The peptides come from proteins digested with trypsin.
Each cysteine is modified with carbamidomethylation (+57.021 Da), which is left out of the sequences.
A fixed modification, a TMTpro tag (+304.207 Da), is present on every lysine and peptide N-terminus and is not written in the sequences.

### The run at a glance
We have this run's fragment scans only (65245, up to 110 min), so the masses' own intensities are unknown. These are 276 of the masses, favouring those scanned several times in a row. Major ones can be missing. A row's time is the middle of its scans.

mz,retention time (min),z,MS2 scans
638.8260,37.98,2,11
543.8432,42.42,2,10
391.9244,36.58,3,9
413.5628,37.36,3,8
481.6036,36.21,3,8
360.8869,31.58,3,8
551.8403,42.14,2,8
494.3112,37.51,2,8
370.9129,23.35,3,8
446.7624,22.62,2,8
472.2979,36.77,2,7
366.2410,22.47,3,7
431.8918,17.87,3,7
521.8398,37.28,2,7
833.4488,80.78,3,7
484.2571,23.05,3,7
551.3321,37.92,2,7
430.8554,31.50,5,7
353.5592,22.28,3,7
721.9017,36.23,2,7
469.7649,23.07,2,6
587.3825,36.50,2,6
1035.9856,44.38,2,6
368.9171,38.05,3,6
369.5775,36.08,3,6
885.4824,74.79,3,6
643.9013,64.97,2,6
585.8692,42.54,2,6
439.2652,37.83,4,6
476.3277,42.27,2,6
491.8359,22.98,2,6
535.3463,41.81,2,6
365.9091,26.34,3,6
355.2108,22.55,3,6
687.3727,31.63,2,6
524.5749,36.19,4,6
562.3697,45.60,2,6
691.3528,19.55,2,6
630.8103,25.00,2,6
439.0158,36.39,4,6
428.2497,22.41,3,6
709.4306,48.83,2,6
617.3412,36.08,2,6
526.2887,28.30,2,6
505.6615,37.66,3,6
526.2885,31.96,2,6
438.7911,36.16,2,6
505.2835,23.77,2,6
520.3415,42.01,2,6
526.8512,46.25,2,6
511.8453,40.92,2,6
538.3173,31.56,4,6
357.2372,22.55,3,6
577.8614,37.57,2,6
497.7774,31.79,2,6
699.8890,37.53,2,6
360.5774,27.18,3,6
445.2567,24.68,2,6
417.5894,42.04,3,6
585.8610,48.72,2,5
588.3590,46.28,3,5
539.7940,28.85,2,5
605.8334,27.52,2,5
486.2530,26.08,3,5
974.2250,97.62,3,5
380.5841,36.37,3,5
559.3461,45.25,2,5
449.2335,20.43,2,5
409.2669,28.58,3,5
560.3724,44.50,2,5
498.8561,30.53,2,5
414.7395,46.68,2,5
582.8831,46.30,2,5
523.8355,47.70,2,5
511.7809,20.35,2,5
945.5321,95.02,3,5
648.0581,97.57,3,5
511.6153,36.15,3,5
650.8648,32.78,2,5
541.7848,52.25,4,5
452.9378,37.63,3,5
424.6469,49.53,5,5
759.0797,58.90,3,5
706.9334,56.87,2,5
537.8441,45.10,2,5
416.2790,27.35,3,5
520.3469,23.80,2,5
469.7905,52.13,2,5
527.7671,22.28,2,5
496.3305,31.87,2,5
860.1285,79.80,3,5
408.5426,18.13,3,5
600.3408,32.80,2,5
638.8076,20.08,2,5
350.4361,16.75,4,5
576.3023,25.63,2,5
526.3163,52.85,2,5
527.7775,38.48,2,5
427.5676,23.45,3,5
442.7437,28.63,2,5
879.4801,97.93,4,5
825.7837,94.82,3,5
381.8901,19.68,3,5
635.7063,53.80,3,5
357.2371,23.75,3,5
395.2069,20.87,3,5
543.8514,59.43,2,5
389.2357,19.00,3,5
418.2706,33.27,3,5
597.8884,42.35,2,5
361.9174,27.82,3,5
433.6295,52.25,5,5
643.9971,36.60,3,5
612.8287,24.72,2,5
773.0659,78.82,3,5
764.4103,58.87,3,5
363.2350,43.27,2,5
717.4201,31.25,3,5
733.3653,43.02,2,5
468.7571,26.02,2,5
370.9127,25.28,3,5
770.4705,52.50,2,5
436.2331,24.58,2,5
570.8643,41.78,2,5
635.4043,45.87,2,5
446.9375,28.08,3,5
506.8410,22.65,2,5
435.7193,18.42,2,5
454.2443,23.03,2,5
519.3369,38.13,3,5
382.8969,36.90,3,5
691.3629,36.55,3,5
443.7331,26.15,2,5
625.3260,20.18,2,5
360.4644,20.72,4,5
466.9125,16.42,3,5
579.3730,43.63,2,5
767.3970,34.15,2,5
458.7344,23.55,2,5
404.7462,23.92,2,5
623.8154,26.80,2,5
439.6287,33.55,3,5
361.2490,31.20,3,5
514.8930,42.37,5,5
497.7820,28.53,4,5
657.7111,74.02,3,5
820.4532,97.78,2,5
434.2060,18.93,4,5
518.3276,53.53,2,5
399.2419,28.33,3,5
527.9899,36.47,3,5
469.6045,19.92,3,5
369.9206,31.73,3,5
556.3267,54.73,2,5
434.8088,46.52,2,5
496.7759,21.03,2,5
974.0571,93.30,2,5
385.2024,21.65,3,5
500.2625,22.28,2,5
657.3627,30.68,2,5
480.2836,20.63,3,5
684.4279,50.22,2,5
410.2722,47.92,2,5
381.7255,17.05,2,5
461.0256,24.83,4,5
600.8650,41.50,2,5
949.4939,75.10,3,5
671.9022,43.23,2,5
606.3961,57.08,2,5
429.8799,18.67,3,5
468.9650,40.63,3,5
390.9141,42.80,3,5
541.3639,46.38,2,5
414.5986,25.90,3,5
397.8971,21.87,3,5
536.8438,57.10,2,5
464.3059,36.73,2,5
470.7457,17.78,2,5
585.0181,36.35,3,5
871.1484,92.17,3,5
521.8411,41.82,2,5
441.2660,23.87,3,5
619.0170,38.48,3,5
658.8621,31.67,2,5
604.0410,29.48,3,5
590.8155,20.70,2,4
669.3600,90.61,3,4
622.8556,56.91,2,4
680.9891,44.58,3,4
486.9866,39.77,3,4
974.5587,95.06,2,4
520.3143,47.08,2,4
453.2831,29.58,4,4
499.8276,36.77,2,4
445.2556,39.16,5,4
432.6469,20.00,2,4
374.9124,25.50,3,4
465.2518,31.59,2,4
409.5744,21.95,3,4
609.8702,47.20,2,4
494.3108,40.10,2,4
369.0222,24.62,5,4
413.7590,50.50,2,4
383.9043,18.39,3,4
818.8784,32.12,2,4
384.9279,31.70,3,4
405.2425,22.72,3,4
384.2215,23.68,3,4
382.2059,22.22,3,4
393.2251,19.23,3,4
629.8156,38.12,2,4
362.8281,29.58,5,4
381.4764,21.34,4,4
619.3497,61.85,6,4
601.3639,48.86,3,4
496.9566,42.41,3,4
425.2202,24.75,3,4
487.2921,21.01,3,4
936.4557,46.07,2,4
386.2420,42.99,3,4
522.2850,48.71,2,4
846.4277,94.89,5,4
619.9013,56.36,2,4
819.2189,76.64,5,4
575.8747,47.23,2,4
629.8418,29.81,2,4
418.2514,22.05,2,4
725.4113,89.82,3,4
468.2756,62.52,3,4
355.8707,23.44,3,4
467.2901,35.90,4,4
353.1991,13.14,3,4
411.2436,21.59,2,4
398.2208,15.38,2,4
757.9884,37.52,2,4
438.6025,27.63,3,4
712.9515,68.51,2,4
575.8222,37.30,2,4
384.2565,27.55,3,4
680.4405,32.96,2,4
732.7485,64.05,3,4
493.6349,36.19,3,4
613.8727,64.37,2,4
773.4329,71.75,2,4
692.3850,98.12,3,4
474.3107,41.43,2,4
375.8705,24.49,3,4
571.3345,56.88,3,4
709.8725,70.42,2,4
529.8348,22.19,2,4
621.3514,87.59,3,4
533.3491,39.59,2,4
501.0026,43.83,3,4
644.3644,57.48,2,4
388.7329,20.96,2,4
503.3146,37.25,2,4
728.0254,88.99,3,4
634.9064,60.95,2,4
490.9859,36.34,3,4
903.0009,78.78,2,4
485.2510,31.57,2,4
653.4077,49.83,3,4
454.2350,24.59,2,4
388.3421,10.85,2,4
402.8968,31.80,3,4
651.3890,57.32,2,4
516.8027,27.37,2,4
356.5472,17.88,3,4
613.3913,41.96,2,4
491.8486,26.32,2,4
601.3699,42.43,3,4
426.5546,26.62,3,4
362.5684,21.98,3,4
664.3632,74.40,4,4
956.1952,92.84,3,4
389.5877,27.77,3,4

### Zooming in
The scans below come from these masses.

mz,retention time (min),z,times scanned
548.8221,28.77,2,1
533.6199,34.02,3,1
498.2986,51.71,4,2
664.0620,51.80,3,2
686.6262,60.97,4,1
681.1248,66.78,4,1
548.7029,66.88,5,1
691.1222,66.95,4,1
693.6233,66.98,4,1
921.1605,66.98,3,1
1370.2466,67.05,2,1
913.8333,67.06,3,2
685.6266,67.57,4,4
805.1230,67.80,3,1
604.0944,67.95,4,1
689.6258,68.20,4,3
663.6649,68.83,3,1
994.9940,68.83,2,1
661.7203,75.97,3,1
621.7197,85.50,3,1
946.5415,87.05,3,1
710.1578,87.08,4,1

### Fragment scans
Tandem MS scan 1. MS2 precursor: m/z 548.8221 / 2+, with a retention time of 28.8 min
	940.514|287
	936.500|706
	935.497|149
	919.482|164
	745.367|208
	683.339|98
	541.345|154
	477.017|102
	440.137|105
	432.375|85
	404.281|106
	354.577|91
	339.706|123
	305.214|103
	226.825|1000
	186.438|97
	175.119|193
Proposed peptide: no confident match

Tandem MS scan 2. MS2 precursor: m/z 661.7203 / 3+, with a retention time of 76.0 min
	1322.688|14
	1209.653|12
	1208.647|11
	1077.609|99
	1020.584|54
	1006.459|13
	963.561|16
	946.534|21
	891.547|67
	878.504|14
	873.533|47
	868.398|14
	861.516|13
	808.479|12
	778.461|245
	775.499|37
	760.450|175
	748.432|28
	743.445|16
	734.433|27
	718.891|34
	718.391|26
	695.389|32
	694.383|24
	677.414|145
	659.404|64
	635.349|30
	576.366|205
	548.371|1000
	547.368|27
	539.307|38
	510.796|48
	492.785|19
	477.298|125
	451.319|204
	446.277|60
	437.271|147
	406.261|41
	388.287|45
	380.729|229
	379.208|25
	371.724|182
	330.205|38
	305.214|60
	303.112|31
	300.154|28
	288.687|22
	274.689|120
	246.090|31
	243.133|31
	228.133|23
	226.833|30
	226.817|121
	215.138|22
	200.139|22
Proposed peptide: TAVTTLEGMNLPK (confidence 99%)
Peak annotations:
548.371: y2
778.461: b5
576.366: b3
451.319: y1
760.450: b5-H2O
677.414: b4
477.298: b2
274.689: y2^2+
1077.609: b8
891.547: b6
659.404: b4-H2O
305.214: intact tag
1020.584: b7
873.533: b6-H2O
406.261: b1
775.499: y4
695.389: y10-H2O^2+
303.112: internal GMN
246.090: internal MN
243.133: internal LE
300.154: internal LEG
228.133: internal NL
215.138: internal TL
200.139: internal NL-CO
946.534: y6-NH3
963.561: y6
1322.688: b10
1209.653: b9 13C
1208.647: b9

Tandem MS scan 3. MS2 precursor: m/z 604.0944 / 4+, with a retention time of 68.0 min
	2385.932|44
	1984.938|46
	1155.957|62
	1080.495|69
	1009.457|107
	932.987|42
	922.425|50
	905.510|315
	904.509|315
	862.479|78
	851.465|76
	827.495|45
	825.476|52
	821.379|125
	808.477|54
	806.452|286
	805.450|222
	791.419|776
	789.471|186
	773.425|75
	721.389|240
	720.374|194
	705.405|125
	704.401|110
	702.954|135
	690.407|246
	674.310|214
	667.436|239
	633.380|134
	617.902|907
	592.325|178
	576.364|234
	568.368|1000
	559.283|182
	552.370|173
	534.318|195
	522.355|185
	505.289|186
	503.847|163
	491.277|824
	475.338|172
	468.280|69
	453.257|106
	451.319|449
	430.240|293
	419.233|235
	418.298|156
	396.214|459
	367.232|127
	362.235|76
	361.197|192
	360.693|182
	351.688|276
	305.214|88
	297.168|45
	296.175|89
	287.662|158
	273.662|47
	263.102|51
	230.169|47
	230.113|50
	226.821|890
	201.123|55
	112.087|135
Proposed peptide: LVKGEVVASTFDEPASR (confidence 99%)
Peak annotations:
568.368: b5^2+
617.902: b6^2+
430.240: y4
667.436: b7^2+
674.310: y6
559.283: y5
475.338: b3^2+
503.847: b4^2+
418.298: b1
702.954: b8^2+
112.087: imm R-NH3
821.379: y7
1009.457: y9
305.214: intact tag
1080.495: y10
922.425: y8

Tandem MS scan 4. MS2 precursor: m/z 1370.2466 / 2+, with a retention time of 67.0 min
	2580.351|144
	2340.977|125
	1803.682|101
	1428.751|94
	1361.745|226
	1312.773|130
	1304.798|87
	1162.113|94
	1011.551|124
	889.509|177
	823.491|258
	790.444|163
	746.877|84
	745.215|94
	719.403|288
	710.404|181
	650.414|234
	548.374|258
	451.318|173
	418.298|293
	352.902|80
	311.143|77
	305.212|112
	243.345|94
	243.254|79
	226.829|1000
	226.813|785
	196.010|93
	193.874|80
Proposed peptide: LWDAVTGQHDKDDQAK (confidence 90%)
Peak annotations:
418.298: b1
719.403: b3
650.414: y3
889.509: b5
451.318: y1
790.444: b4
1312.773: y6
305.212: intact tag

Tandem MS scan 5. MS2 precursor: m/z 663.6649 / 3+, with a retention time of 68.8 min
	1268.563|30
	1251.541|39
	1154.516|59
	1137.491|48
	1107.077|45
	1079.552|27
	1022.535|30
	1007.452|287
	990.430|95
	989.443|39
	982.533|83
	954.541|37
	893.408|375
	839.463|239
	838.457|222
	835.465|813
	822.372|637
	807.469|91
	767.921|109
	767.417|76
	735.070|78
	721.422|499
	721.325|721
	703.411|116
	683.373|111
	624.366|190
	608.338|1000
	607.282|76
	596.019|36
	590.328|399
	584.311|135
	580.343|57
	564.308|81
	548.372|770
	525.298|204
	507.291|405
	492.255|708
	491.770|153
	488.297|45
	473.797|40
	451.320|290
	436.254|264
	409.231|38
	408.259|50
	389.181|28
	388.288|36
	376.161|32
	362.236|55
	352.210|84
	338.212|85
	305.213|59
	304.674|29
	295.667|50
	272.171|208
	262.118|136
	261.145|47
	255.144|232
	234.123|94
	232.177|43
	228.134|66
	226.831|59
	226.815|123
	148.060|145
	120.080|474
Proposed peptide: MATLNFNATGGDGYPR (confidence 99%)
Peak annotations:
608.338: b3
835.465: b5
721.325: y7
492.255: y4
822.372: y8
721.422: b4
120.080: imm F
507.291: b2
590.328: b3-H2O
893.408: y9
1007.452: y10
436.254: b1
255.144: y2-NH3
272.171: y2
262.118: internal NF
703.411: b4-H2O
990.430: y10-NH3
234.123: internal NF-CO
807.469: a5
982.533: b6
607.282: y5
228.134: internal LN
305.213: intact tag
1154.516: y11
580.343: a3
408.259: a1
1137.491: y11-NH3
989.443: y10-H2O
1251.541: y12-NH3
954.541: a6
376.161: internal NFN
1268.563: y12
1079.552: b7-NH3

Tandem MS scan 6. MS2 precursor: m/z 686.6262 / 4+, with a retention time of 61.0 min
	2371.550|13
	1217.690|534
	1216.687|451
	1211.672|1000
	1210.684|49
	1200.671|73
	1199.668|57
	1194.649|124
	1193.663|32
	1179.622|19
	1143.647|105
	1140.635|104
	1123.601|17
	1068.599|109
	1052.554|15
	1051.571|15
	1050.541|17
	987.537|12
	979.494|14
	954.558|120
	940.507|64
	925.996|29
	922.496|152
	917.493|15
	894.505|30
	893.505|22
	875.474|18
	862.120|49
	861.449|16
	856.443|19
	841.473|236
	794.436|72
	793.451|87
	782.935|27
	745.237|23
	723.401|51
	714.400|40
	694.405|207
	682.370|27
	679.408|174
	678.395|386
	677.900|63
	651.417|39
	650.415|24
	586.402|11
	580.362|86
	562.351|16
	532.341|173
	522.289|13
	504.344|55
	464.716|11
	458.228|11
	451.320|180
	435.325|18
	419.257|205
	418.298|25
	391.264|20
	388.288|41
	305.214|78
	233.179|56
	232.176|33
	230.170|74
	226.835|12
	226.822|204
Proposed peptide: LW(kyn)DAVTGQHDKDDQAK (confidence 40%)
Peak annotations:
451.320: y1
305.214: intact tag
794.436: b4
504.344: y2-H2O
723.401: b3
714.400: y7^2+
925.996: y11^2+
682.370: parent-NH3^4+
782.935: y8^2+
418.298: b1
650.415: y3
893.505: b5
1179.622: b8
875.474: y10^2+
1051.571: b7
917.493: y11-NH3^2+
522.289: y8^3+

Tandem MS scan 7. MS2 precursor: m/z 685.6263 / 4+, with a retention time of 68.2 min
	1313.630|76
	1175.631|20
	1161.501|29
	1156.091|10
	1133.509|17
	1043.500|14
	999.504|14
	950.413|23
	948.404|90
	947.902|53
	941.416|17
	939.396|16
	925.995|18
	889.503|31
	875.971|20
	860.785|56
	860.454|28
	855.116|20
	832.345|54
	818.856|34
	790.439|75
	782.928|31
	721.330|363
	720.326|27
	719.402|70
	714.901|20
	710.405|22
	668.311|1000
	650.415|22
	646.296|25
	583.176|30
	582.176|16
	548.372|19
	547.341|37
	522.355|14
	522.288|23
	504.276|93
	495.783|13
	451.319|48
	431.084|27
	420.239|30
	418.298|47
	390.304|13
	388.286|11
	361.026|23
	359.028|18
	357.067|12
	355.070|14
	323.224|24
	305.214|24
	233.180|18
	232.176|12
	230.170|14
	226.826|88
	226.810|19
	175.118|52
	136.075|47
Same neutral mass as scan 4, in a different charge state. Recurring here: scan 4's b1, b3, b4, b5, y1 and y3.
Proposed peptide: LWDAVTGQHDKDDQAK (confidence 90%)
Peak annotations:
790.439: b4
719.402: b3
451.319: y1
418.298: b1
782.928: y8^2+
889.503: b5
305.214: intact tag
522.288: y8^3+
650.415: y3
1175.631: b8
925.995: y11^2+
522.355: y2
390.304: a1

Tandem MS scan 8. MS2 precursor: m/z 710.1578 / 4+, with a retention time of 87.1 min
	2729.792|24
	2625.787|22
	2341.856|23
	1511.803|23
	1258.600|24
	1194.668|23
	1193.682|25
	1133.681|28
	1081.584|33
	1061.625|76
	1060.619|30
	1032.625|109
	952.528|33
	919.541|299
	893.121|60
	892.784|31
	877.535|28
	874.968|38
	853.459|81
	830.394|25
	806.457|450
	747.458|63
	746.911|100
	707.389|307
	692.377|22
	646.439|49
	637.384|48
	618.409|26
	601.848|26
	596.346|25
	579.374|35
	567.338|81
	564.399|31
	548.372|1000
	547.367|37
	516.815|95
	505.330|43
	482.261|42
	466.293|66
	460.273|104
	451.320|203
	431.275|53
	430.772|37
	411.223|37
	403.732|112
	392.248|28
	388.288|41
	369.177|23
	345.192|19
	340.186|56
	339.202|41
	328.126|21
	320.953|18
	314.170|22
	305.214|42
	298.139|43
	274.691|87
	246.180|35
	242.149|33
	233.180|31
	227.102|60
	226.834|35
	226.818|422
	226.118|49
Proposed peptide: SISDVIITSSNAQQIVESIPK (confidence 99%)
Peak annotations:
548.372: y2
806.457: b5
707.389: b4
919.541: b6
451.320: y1
1032.625: b7
274.691: y2^2+
505.330: b2
305.214: intact tag
242.149: internal QI
877.535: y5
392.248: b1
1133.681: b8

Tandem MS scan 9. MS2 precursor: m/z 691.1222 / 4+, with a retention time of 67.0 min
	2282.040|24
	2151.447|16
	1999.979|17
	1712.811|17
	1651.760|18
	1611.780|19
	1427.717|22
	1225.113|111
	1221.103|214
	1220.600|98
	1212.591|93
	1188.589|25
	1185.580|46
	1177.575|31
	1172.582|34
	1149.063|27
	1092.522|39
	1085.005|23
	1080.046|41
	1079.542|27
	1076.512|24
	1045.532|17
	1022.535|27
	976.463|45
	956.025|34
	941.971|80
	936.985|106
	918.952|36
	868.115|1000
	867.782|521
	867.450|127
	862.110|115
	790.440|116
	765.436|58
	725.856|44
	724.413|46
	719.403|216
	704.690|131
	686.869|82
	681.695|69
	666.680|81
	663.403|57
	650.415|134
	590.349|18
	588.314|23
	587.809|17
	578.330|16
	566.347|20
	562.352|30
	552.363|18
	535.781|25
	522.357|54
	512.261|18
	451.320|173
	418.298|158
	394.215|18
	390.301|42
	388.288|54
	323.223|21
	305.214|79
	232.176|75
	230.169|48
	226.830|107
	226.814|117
Compared with scan 4, the neutral mass is about 21.98 Da heavier. Shared peaks include scan 4's b1, b3, b4, y1 and y3.
Proposed peptide: LWDAVTGQHDKDDQAK with a sodium ion in place of a proton (+21.982 Da) (unlocalised) (confidence 90%)
Peak annotations:
719.403: b3
451.320: y1
418.298: b1
650.415: y3
704.690: b13^3+
790.440: b4
936.985: y11^2+
686.869: parent-NH3^4+
305.214: intact tag
681.695: y13^3+
765.436: y4
522.357: y2
390.301: a1
1080.046: y14^2+ 13C
1172.582: y15^2+
1079.542: y14^2+
1427.717: b10

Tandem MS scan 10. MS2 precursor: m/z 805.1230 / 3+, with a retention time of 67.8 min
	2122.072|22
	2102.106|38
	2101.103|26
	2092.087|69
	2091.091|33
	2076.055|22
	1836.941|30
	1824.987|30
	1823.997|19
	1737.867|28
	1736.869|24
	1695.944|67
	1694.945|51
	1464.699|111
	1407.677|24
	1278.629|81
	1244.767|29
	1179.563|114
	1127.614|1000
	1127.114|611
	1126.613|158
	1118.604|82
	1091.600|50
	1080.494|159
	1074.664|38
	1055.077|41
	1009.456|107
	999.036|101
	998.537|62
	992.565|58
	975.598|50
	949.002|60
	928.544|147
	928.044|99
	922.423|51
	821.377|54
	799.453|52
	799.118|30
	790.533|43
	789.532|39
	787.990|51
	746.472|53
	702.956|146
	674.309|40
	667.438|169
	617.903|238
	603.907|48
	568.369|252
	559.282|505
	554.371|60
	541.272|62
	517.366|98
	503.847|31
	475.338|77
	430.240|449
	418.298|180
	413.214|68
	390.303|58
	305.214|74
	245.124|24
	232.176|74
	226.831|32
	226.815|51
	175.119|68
The same neutral mass as scan 3, at another charge and at about the same time. Shared peaks include scan 3's b8^2+, y4, y5, y6, y7, y8, y9 and y10.
Proposed peptide: LVKGEVVASTFDEPASR (confidence 99%)
Peak annotations:
559.282: y5
430.240: y4
568.369: b5^2+
617.903: b6^2+
418.298: b1
667.438: b7^2+
1080.494: y10
928.544: b12^2+ 13C
702.956: b8^2+
1179.563: y11
1464.699: y14
1009.456: y9
999.036: y16^2+ 13C
928.044: b12^2+
517.366: b2
1278.629: y12
475.338: b3^2+
305.214: intact tag
413.214: y4-NH3
175.119: y1
998.537: y16^2+
541.272: y5-H2O
949.002: y15^2+
390.303: a1
992.565: b13^2+
821.377: y7
746.472: b9^2+
799.453: parent-NH3^3+
787.990: b10-H2O^2+
922.423: y8
674.309: y6
503.847: b4^2+
799.118: parent-H2O^3+
245.124: y2-NH3
1407.677: y13

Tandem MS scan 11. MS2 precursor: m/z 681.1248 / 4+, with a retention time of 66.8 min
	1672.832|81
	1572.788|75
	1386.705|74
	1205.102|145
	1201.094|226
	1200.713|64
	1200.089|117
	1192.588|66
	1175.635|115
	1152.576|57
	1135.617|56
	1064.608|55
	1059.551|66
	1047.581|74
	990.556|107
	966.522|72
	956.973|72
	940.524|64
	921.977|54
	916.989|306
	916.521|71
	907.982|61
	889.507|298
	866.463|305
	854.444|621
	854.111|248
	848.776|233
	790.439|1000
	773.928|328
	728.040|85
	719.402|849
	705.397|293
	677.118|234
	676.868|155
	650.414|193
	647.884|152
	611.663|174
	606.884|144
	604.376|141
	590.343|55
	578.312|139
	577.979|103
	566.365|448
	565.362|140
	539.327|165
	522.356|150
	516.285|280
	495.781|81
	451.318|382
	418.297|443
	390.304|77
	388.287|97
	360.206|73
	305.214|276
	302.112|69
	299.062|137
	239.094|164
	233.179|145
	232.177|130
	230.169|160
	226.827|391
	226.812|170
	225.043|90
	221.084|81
Proposed peptide: LWDAVTGQHDKD(-h2o)DQAK (confidence 45%); else LWDAVTGQHDKDD(-h2o)QAK (confidence 45%)
The doubt is over which residue is modified.
Peak annotations (top candidate):
790.439: b4
719.402: b3
418.297: b1
451.318: y1
773.928: y8^2+
916.989: y11^2+
866.463: y10^2+
889.507: b5
705.397: y7^2+
516.285: y8^3+
305.214: intact tag
677.118: parent-NH3^4+ 13C
650.414: y3
611.663: y11^3+
676.868: parent-NH3^4+
647.884: y6^2+
522.356: y2
604.376: b2
578.312: y10^3+ 13C
1175.635: b8
990.556: b6
577.979: y10^3+
390.304: a1
1047.581: b7
966.522: y12^2+
302.112: internal WD
1059.551: y14^2+
907.982: y11-H2O^2+

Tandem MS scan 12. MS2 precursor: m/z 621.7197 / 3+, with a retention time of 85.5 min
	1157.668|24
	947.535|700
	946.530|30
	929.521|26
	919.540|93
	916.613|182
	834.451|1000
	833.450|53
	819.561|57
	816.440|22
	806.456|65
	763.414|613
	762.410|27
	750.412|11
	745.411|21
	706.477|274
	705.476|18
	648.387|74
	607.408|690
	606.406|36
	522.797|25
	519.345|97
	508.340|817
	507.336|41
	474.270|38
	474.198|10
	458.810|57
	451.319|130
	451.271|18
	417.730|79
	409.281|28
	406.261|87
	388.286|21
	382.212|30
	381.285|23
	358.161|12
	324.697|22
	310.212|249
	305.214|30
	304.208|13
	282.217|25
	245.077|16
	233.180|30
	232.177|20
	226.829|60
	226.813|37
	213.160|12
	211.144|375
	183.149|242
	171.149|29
Proposed peptide: TLEDAIPLVVGK (confidence 99%)
Peak annotations:
834.451: b5
508.340: y2
947.535: b6
607.408: y3
763.414: b4
211.144: internal IP
706.477: y4
310.212: internal PLV
183.149: internal IP-CO
916.613: y6
451.319: y1
519.345: b2
919.540: a6
406.261: b1
648.387: b3
806.456: a5
458.810: y6^2+
819.561: y5
305.214: intact tag
409.281: internal PLVV
929.521: b6-H2O
1157.668: b8
816.440: b5-H2O
245.077: internal ED
304.208: y3^2+
358.161: internal LED
213.160: internal LV

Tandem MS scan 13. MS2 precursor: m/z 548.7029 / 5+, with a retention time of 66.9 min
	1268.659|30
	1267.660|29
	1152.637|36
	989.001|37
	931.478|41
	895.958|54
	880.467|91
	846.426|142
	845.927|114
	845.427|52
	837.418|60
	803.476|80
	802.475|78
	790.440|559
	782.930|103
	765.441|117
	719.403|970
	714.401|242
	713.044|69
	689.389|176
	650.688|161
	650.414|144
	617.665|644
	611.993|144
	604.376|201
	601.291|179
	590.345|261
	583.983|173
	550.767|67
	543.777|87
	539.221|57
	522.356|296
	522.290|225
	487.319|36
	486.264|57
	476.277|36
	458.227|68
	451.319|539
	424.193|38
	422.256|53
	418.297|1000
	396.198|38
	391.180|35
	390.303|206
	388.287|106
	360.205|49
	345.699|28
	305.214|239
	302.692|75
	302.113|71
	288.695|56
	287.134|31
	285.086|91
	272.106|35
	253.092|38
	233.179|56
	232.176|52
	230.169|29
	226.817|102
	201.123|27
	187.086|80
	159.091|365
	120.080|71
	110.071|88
Same neutral mass as scan 4, at another charge and at about the same time. The peaks in common include that scan's b1, b3, b4, y1 and y3.
Proposed peptide: LWDAVTGQHDKDDQAK (confidence 99%)
Peak annotations:
418.297: b1
719.403: b3
617.665: y11^3+
790.440: b4
451.319: y1
159.091: imm W
522.356: y2
714.401: y7^2+
305.214: intact tag
522.290: y8^3+
390.303: a1
604.376: b2
583.983: y10^3+
650.688: y12^3+
650.414: y3
765.441: y4
782.930: y8^2+
880.467: y5
110.071: imm H
302.113: internal WD
424.193: internal TGQH
253.092: internal HD
287.134: internal TGQ
201.123: internal VT

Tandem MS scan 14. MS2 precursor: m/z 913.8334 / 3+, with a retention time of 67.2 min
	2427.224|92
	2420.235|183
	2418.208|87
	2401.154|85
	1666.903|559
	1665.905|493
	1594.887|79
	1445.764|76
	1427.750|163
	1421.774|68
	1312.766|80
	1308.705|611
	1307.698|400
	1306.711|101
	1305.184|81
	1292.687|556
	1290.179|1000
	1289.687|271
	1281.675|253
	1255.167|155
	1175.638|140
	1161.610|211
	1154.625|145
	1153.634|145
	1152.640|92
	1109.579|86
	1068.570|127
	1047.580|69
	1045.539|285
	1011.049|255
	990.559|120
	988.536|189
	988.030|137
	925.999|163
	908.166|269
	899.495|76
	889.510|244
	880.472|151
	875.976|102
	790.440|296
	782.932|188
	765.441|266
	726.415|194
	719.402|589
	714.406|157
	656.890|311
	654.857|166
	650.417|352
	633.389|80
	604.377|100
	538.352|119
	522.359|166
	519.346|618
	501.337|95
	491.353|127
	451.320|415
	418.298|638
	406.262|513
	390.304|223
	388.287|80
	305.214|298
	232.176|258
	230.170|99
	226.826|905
The same neutral mass as scan 13, at another charge and at about the same time. Recurring here: scan 13's b4, y1, y2, y3, y4, y5, y7^2+ and y8^2+.
Proposed peptide: LWDAVTGQHDKDDQAK (confidence 99%)
Peak annotations:
418.298: b1
719.402: b3
451.320: y1
650.417: y3
656.890: y6^2+
305.214: intact tag
790.440: b4
1045.539: b13^2+
908.166: parent-NH3^3+
765.441: y4
1011.049: y13^2+
889.510: b5
390.304: a1
1161.610: y15^2+
988.536: b12^2+ 13C
782.932: y8^2+
522.359: y2
925.999: y11^2+
714.406: y7^2+
880.472: y5
1175.638: b8
988.030: b12^2+
1068.570: y14^2+
990.559: b6
604.377: b2
1109.579: b14^2+
633.389: y3-NH3
1312.766: y6
1047.580: b7

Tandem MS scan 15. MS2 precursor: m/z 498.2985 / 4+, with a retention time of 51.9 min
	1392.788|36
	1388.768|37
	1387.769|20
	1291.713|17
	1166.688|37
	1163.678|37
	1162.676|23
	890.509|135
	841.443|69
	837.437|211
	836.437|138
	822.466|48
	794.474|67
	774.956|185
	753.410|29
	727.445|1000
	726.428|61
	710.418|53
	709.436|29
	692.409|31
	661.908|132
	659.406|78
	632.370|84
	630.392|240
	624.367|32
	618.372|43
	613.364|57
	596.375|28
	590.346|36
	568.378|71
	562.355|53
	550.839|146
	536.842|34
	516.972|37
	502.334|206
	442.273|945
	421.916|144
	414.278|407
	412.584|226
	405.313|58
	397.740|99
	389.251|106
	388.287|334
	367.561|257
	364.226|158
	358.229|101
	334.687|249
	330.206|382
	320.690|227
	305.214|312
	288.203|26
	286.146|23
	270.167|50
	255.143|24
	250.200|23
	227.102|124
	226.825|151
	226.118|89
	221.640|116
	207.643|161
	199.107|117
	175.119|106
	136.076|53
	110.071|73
Proposed peptide: HPEKYPQLTIR (confidence 99%)
Peak annotations:
727.445: y6
442.273: b1
414.278: a1
305.214: intact tag
367.561: b4^3+
334.687: b3^2+
630.392: y5
502.334: y4
774.956: y10^2+
364.226: y6^2+
550.839: b4^2+
421.916: b5^3+
890.509: y7
661.908: y8^2+
227.102: internal PE
199.107: internal PE-CO
221.640: b1^2+
175.119: y1
389.251: y3
226.118: internal PQ
632.370: b5^2+
659.406: internal PEK
110.071: imm H
568.378: internal KY-CO
726.428: y9^2+
613.364: y5-NH3
562.355: internal EK
710.418: y6-NH3
136.076: imm Y
270.167: b2^2+
822.466: internal PEKY
516.972: y10^3+
709.436: y6-H2O
596.375: internal KY
288.203: y2

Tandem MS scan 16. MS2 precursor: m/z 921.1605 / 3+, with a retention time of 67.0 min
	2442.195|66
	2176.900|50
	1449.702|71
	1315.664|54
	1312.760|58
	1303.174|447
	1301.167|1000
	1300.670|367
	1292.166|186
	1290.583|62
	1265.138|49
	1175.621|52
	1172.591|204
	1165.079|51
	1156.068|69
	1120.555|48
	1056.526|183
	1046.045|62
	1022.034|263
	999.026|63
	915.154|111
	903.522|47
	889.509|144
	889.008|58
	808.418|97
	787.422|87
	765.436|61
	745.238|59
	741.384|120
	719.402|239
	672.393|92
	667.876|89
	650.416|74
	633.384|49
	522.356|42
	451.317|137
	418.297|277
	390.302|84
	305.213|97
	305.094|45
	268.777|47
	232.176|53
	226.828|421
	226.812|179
The same neutral mass as scan 9, in a different charge state and at about the same time. A modification may sit on another residue here, which would move the fragments between the two sites. The peaks in common include that scan's b1, b3, y1, y2, y3, y4 and y15^2+.
Proposed peptide: LWDAVTGQHDKDDQAK, carrying a sodium ion in place of a proton (+21.982 Da) at an undetermined site (confidence 90%)
Peak annotations:
418.297: b1
1022.034: y13^2+
719.402: b3
1172.591: y15^2+
1056.526: b13^2+
889.509: b5
451.317: y1
915.154: parent-H2O^3+
305.213: intact tag
390.302: a1
650.416: y3
1449.702: b10
1156.068: b15^2+
999.026: b12^2+
765.436: y4
1312.760: y6
1175.621: b8
633.384: y3-NH3
1120.555: b14^2+
522.356: y2

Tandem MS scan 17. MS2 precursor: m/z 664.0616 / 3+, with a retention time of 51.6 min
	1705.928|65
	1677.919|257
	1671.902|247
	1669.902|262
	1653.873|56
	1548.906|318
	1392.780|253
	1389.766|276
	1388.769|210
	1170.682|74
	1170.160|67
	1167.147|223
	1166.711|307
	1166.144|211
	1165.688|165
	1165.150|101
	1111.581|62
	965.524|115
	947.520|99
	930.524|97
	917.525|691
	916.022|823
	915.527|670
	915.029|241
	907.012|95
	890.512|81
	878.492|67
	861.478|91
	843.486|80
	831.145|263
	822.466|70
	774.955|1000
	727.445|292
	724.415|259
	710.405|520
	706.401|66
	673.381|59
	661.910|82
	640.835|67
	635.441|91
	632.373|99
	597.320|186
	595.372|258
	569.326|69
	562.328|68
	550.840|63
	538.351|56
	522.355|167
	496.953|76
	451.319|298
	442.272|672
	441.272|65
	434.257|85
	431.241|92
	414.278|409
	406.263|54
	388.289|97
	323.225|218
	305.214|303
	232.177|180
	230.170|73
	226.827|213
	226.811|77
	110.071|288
The same neutral mass as scan 15, at another charge and at about the same time. Recurring here: that scan's b1, b4^2+, b5^2+, y6, y7, y8^2+ and y10^2+.
Proposed peptide: HPEKYPQLTIR (confidence 90%)
Peak annotations:
774.955: y10^2+
442.272: b1
414.278: a1
1548.906: y10
305.214: intact tag
727.445: y6
110.071: imm H
632.373: b5^2+
661.910: y8^2+
890.512: y7
843.486: b9-NH3^2+
822.466: internal PEKY
550.840: b4^2+
Probably co-isolated: EYLPASYHEGSK/3 at m/z 663.69, with y1 451.319, y2 538.351, y3 595.372, b2 597.320, b3 710.405, y4 724.415, y5 861.478, b5 878.492, b6 965.524

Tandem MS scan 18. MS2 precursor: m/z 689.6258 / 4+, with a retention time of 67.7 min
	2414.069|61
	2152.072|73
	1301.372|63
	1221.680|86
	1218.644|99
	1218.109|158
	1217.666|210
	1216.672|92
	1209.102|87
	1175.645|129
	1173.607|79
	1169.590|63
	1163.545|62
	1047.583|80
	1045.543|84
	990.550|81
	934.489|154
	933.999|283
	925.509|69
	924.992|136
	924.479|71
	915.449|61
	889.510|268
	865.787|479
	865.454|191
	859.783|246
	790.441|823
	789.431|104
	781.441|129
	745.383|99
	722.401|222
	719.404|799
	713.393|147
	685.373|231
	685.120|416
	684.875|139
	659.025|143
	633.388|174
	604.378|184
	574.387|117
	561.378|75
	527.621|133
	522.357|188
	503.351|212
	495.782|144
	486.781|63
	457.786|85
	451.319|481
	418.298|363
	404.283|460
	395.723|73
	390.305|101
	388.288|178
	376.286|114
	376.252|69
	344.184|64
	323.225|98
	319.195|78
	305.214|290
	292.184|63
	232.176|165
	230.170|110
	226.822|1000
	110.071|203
Proposed peptide: no confident match

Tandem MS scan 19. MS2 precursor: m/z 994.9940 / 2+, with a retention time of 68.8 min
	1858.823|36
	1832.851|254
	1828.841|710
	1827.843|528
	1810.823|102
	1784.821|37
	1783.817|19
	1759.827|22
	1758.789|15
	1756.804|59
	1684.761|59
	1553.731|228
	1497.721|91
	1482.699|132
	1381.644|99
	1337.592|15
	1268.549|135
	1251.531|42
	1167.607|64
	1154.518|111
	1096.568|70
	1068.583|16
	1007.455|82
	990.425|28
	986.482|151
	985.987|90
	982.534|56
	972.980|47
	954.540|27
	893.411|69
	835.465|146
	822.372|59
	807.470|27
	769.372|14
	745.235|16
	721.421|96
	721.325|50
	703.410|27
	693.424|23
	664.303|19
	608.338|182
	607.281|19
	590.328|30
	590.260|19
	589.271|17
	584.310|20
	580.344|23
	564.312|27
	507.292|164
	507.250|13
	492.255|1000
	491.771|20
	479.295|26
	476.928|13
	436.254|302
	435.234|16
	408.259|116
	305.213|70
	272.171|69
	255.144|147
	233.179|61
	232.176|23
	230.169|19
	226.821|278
Same neutral mass as scan 5, in a different charge state and at about the same time. Shared peaks include scan 5's y2, y4, y5, y7, y8, y9, y10 and y11.
Proposed peptide: MATLNFNATGGDGYPR (confidence 99%)
Peak annotations:
492.255: y4
436.254: b1
1553.731: y15
608.338: b3
507.292: b2
986.482: parent-NH3^2+
255.144: y2-NH3
835.465: b5
1482.699: y14
408.259: a1
1154.518: y11
1381.644: y13
721.421: b4
1497.721: b12
985.987: parent-H2O^2+
1007.455: y10
1096.568: b7
305.213: intact tag
272.171: y2
893.411: y9
1167.607: b8
822.372: y8
982.534: b6
721.325: y7
1251.531: y12-NH3
590.328: b3-H2O
990.425: y10-NH3
807.470: a5
703.410: b4-H2O
954.540: a6
479.295: a2
693.424: a4
580.344: a3
590.260: y5-NH3
607.281: y5
664.303: y6
589.271: y5-H2O
1068.583: a7
435.234: y3

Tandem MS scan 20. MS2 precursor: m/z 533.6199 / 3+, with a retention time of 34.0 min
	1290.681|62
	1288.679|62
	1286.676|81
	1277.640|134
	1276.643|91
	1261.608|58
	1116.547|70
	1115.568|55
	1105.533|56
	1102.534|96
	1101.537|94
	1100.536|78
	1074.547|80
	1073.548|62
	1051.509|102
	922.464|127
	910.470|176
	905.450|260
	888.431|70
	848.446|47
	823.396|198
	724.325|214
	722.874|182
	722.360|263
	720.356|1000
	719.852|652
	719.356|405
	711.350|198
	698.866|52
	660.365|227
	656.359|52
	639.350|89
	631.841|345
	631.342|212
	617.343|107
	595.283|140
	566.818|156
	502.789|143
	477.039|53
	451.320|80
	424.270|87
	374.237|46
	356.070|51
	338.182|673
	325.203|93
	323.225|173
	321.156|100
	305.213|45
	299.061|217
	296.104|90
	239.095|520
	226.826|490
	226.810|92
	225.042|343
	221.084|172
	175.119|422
Proposed peptide: SREVVEQEYR (confidence 99%)
Peak annotations:
338.182: y2
175.119: y1
660.365: b3-NH3
724.325: y5
631.342: b8^2+
823.396: y6
566.818: b7^2+
502.789: b6^2+
595.283: y4
922.464: y7
1051.509: y8
321.156: y2-NH3
305.213: intact tag

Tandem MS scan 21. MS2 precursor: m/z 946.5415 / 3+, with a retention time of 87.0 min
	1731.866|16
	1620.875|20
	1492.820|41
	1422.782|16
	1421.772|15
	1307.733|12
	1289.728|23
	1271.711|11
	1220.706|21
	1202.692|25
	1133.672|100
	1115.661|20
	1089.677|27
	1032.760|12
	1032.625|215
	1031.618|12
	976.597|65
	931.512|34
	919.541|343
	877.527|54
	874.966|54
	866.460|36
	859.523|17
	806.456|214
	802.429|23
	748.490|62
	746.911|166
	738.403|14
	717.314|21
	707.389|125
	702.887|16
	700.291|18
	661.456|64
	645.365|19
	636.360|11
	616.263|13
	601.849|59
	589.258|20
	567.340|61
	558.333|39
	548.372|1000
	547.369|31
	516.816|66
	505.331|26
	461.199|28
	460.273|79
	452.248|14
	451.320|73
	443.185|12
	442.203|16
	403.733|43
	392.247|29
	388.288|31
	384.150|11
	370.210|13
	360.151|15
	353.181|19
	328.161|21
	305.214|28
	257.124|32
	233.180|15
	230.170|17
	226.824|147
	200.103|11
Same neutral mass as scan 8, in a different charge state and at about the same time. Shared peaks include that scan's b4, b5, b6, b7, b8, y1, y2 and y5.
Proposed peptide: SISDVIITSSNAQQIVESIPK (confidence 99%)
Peak annotations:
548.372: y2
919.541: b6
1032.625: b7
806.456: b5
707.389: b4
1133.672: b8
451.320: y1
976.597: y6
661.456: y3
748.490: y4
877.527: y5
1492.820: b12
257.124: internal QQ
392.247: b1
305.214: intact tag
1089.677: y7
505.331: b2
1202.692: b9-H2O
1289.728: b10-H2O
328.161: internal AQQ
1220.706: b9
1115.661: b8-H2O
1620.875: b13
859.523: y5-H2O
1422.782: b11 13C
442.203: internal NAQQ
1421.772: b11
360.151: internal SSNA
370.210: internal QQI
1307.733: b10
200.103: internal AQ

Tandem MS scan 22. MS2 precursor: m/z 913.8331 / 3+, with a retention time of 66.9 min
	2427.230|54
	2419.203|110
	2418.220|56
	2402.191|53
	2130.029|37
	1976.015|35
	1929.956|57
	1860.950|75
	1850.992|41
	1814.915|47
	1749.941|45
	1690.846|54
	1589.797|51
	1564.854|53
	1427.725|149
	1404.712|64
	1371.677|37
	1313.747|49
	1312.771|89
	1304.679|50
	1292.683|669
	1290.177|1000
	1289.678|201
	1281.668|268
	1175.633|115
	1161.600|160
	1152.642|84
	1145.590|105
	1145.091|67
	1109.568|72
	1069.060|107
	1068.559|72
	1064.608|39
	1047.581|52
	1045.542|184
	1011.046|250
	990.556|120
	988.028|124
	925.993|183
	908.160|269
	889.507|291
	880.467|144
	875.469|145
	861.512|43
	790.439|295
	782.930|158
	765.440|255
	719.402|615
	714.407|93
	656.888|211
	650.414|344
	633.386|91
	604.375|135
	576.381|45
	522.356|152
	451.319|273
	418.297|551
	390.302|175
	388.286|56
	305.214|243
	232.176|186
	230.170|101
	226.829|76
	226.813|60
Same neutral mass as scan 13, in a different charge state and at about the same time. Recurring here: scan 13's b4, y1, y2, y3, y4, y5, y7^2+ and y8^2+.
Proposed peptide: LWDAVTGQHDKDDQAK (confidence 99%)
Peak annotations:
719.402: b3
418.297: b1
650.414: y3
790.439: b4
889.507: b5
451.319: y1
908.160: parent-NH3^3+
765.440: y4
1011.046: y13^2+
305.214: intact tag
656.888: y6^2+
1045.542: b13^2+
925.993: y11^2+
390.302: a1
1161.600: y15^2+
782.930: y8^2+
522.356: y2
1427.725: b10
875.469: y10^2+
880.467: y5
604.375: b2
988.028: b12^2+
990.556: b6
1175.633: b8
1069.060: y14^2+ 13C
1145.590: b15^2+ 13C
714.407: y7^2+
633.386: y3-NH3
1312.771: y6
1068.559: y14^2+
1109.568: b14^2+
1145.091: b15^2+
1564.854: y8
1047.581: b7
1749.941: y10
576.381: a2
861.512: a5
1850.992: y11

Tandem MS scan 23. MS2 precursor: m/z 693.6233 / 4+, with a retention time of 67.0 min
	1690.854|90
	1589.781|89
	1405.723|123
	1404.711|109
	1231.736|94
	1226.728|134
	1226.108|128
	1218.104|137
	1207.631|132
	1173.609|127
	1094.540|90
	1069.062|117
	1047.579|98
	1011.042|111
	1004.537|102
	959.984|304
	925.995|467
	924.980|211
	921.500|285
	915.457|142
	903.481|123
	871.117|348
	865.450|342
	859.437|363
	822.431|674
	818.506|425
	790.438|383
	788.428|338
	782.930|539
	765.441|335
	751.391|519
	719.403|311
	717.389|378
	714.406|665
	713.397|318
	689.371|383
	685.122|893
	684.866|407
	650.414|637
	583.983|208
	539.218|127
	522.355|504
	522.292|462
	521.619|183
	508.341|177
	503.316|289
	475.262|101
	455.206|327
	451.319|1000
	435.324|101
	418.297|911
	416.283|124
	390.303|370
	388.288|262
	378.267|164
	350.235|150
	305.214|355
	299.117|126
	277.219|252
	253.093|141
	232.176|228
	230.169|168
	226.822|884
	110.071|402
Compared with scan 4, this peptide measures about 31.99 Da heavier. The peaks in common include scan 4's b1, y1 and y3. Moved by the same mass: scan 4's b3 to 751.391, b4 to 822.431, b5 to 921.500.
Proposed peptide: LW(diox)DAVTGQHDKDDQAK (confidence 85%)
Peak annotations:
451.319: y1
418.297: b1
822.431: b4
714.406: y7^2+
650.414: y3
782.930: y8^2+
751.391: b3
522.355: y2
925.995: y11^2+
522.292: y8^3+
110.071: imm H
689.371: parent-NH3^4+
390.303: a1
305.214: intact tag
765.441: y4
921.500: b5
583.983: y10^3+
253.093: internal HD
1207.631: b8
903.481: b5-H2O
1011.042: y13^2+
1004.537: b6-H2O

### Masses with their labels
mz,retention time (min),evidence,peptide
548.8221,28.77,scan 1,not assigned
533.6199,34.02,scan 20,SREVVEQEYR
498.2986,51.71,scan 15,HPEKYPQLTIR
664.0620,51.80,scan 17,HPEKYPQLTIR
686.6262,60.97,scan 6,LW(kyn)DAVTGQHDKDDQAK (only a guess)
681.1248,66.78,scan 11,LWDAVTGQHDKD(-h2o)DQAK (site uncertain)
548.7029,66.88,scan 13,LWDAVTGQHDKDDQAK
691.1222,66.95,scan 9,LWDAVTGQHDKDDQAK with a sodium ion in place of a proton (+21.982 Da); the site is not settled
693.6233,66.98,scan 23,LW(diox)DAVTGQHDKDDQAK
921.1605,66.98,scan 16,LWDAVTGQHDKDDQAK with a sodium ion in place of a proton (+21.982 Da); the site is not settled
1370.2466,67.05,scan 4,LWDAVTGQHDKDDQAK
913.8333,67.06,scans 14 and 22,LWDAVTGQHDKDDQAK
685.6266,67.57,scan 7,LWDAVTGQHDKDDQAK
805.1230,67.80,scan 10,LVKGEVVASTFDEPASR
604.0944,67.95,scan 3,LVKGEVVASTFDEPASR
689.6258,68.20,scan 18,not assigned
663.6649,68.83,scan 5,MATLNFNATGGDGYPR
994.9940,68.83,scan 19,MATLNFNATGGDGYPR
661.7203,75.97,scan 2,TAVTTLEGMNLPK
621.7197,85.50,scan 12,TLEDAIPLVVGK
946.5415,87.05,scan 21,SISDVIITSSNAQQIVESIPK
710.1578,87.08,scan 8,SISDVIITSSNAQQIVESIPK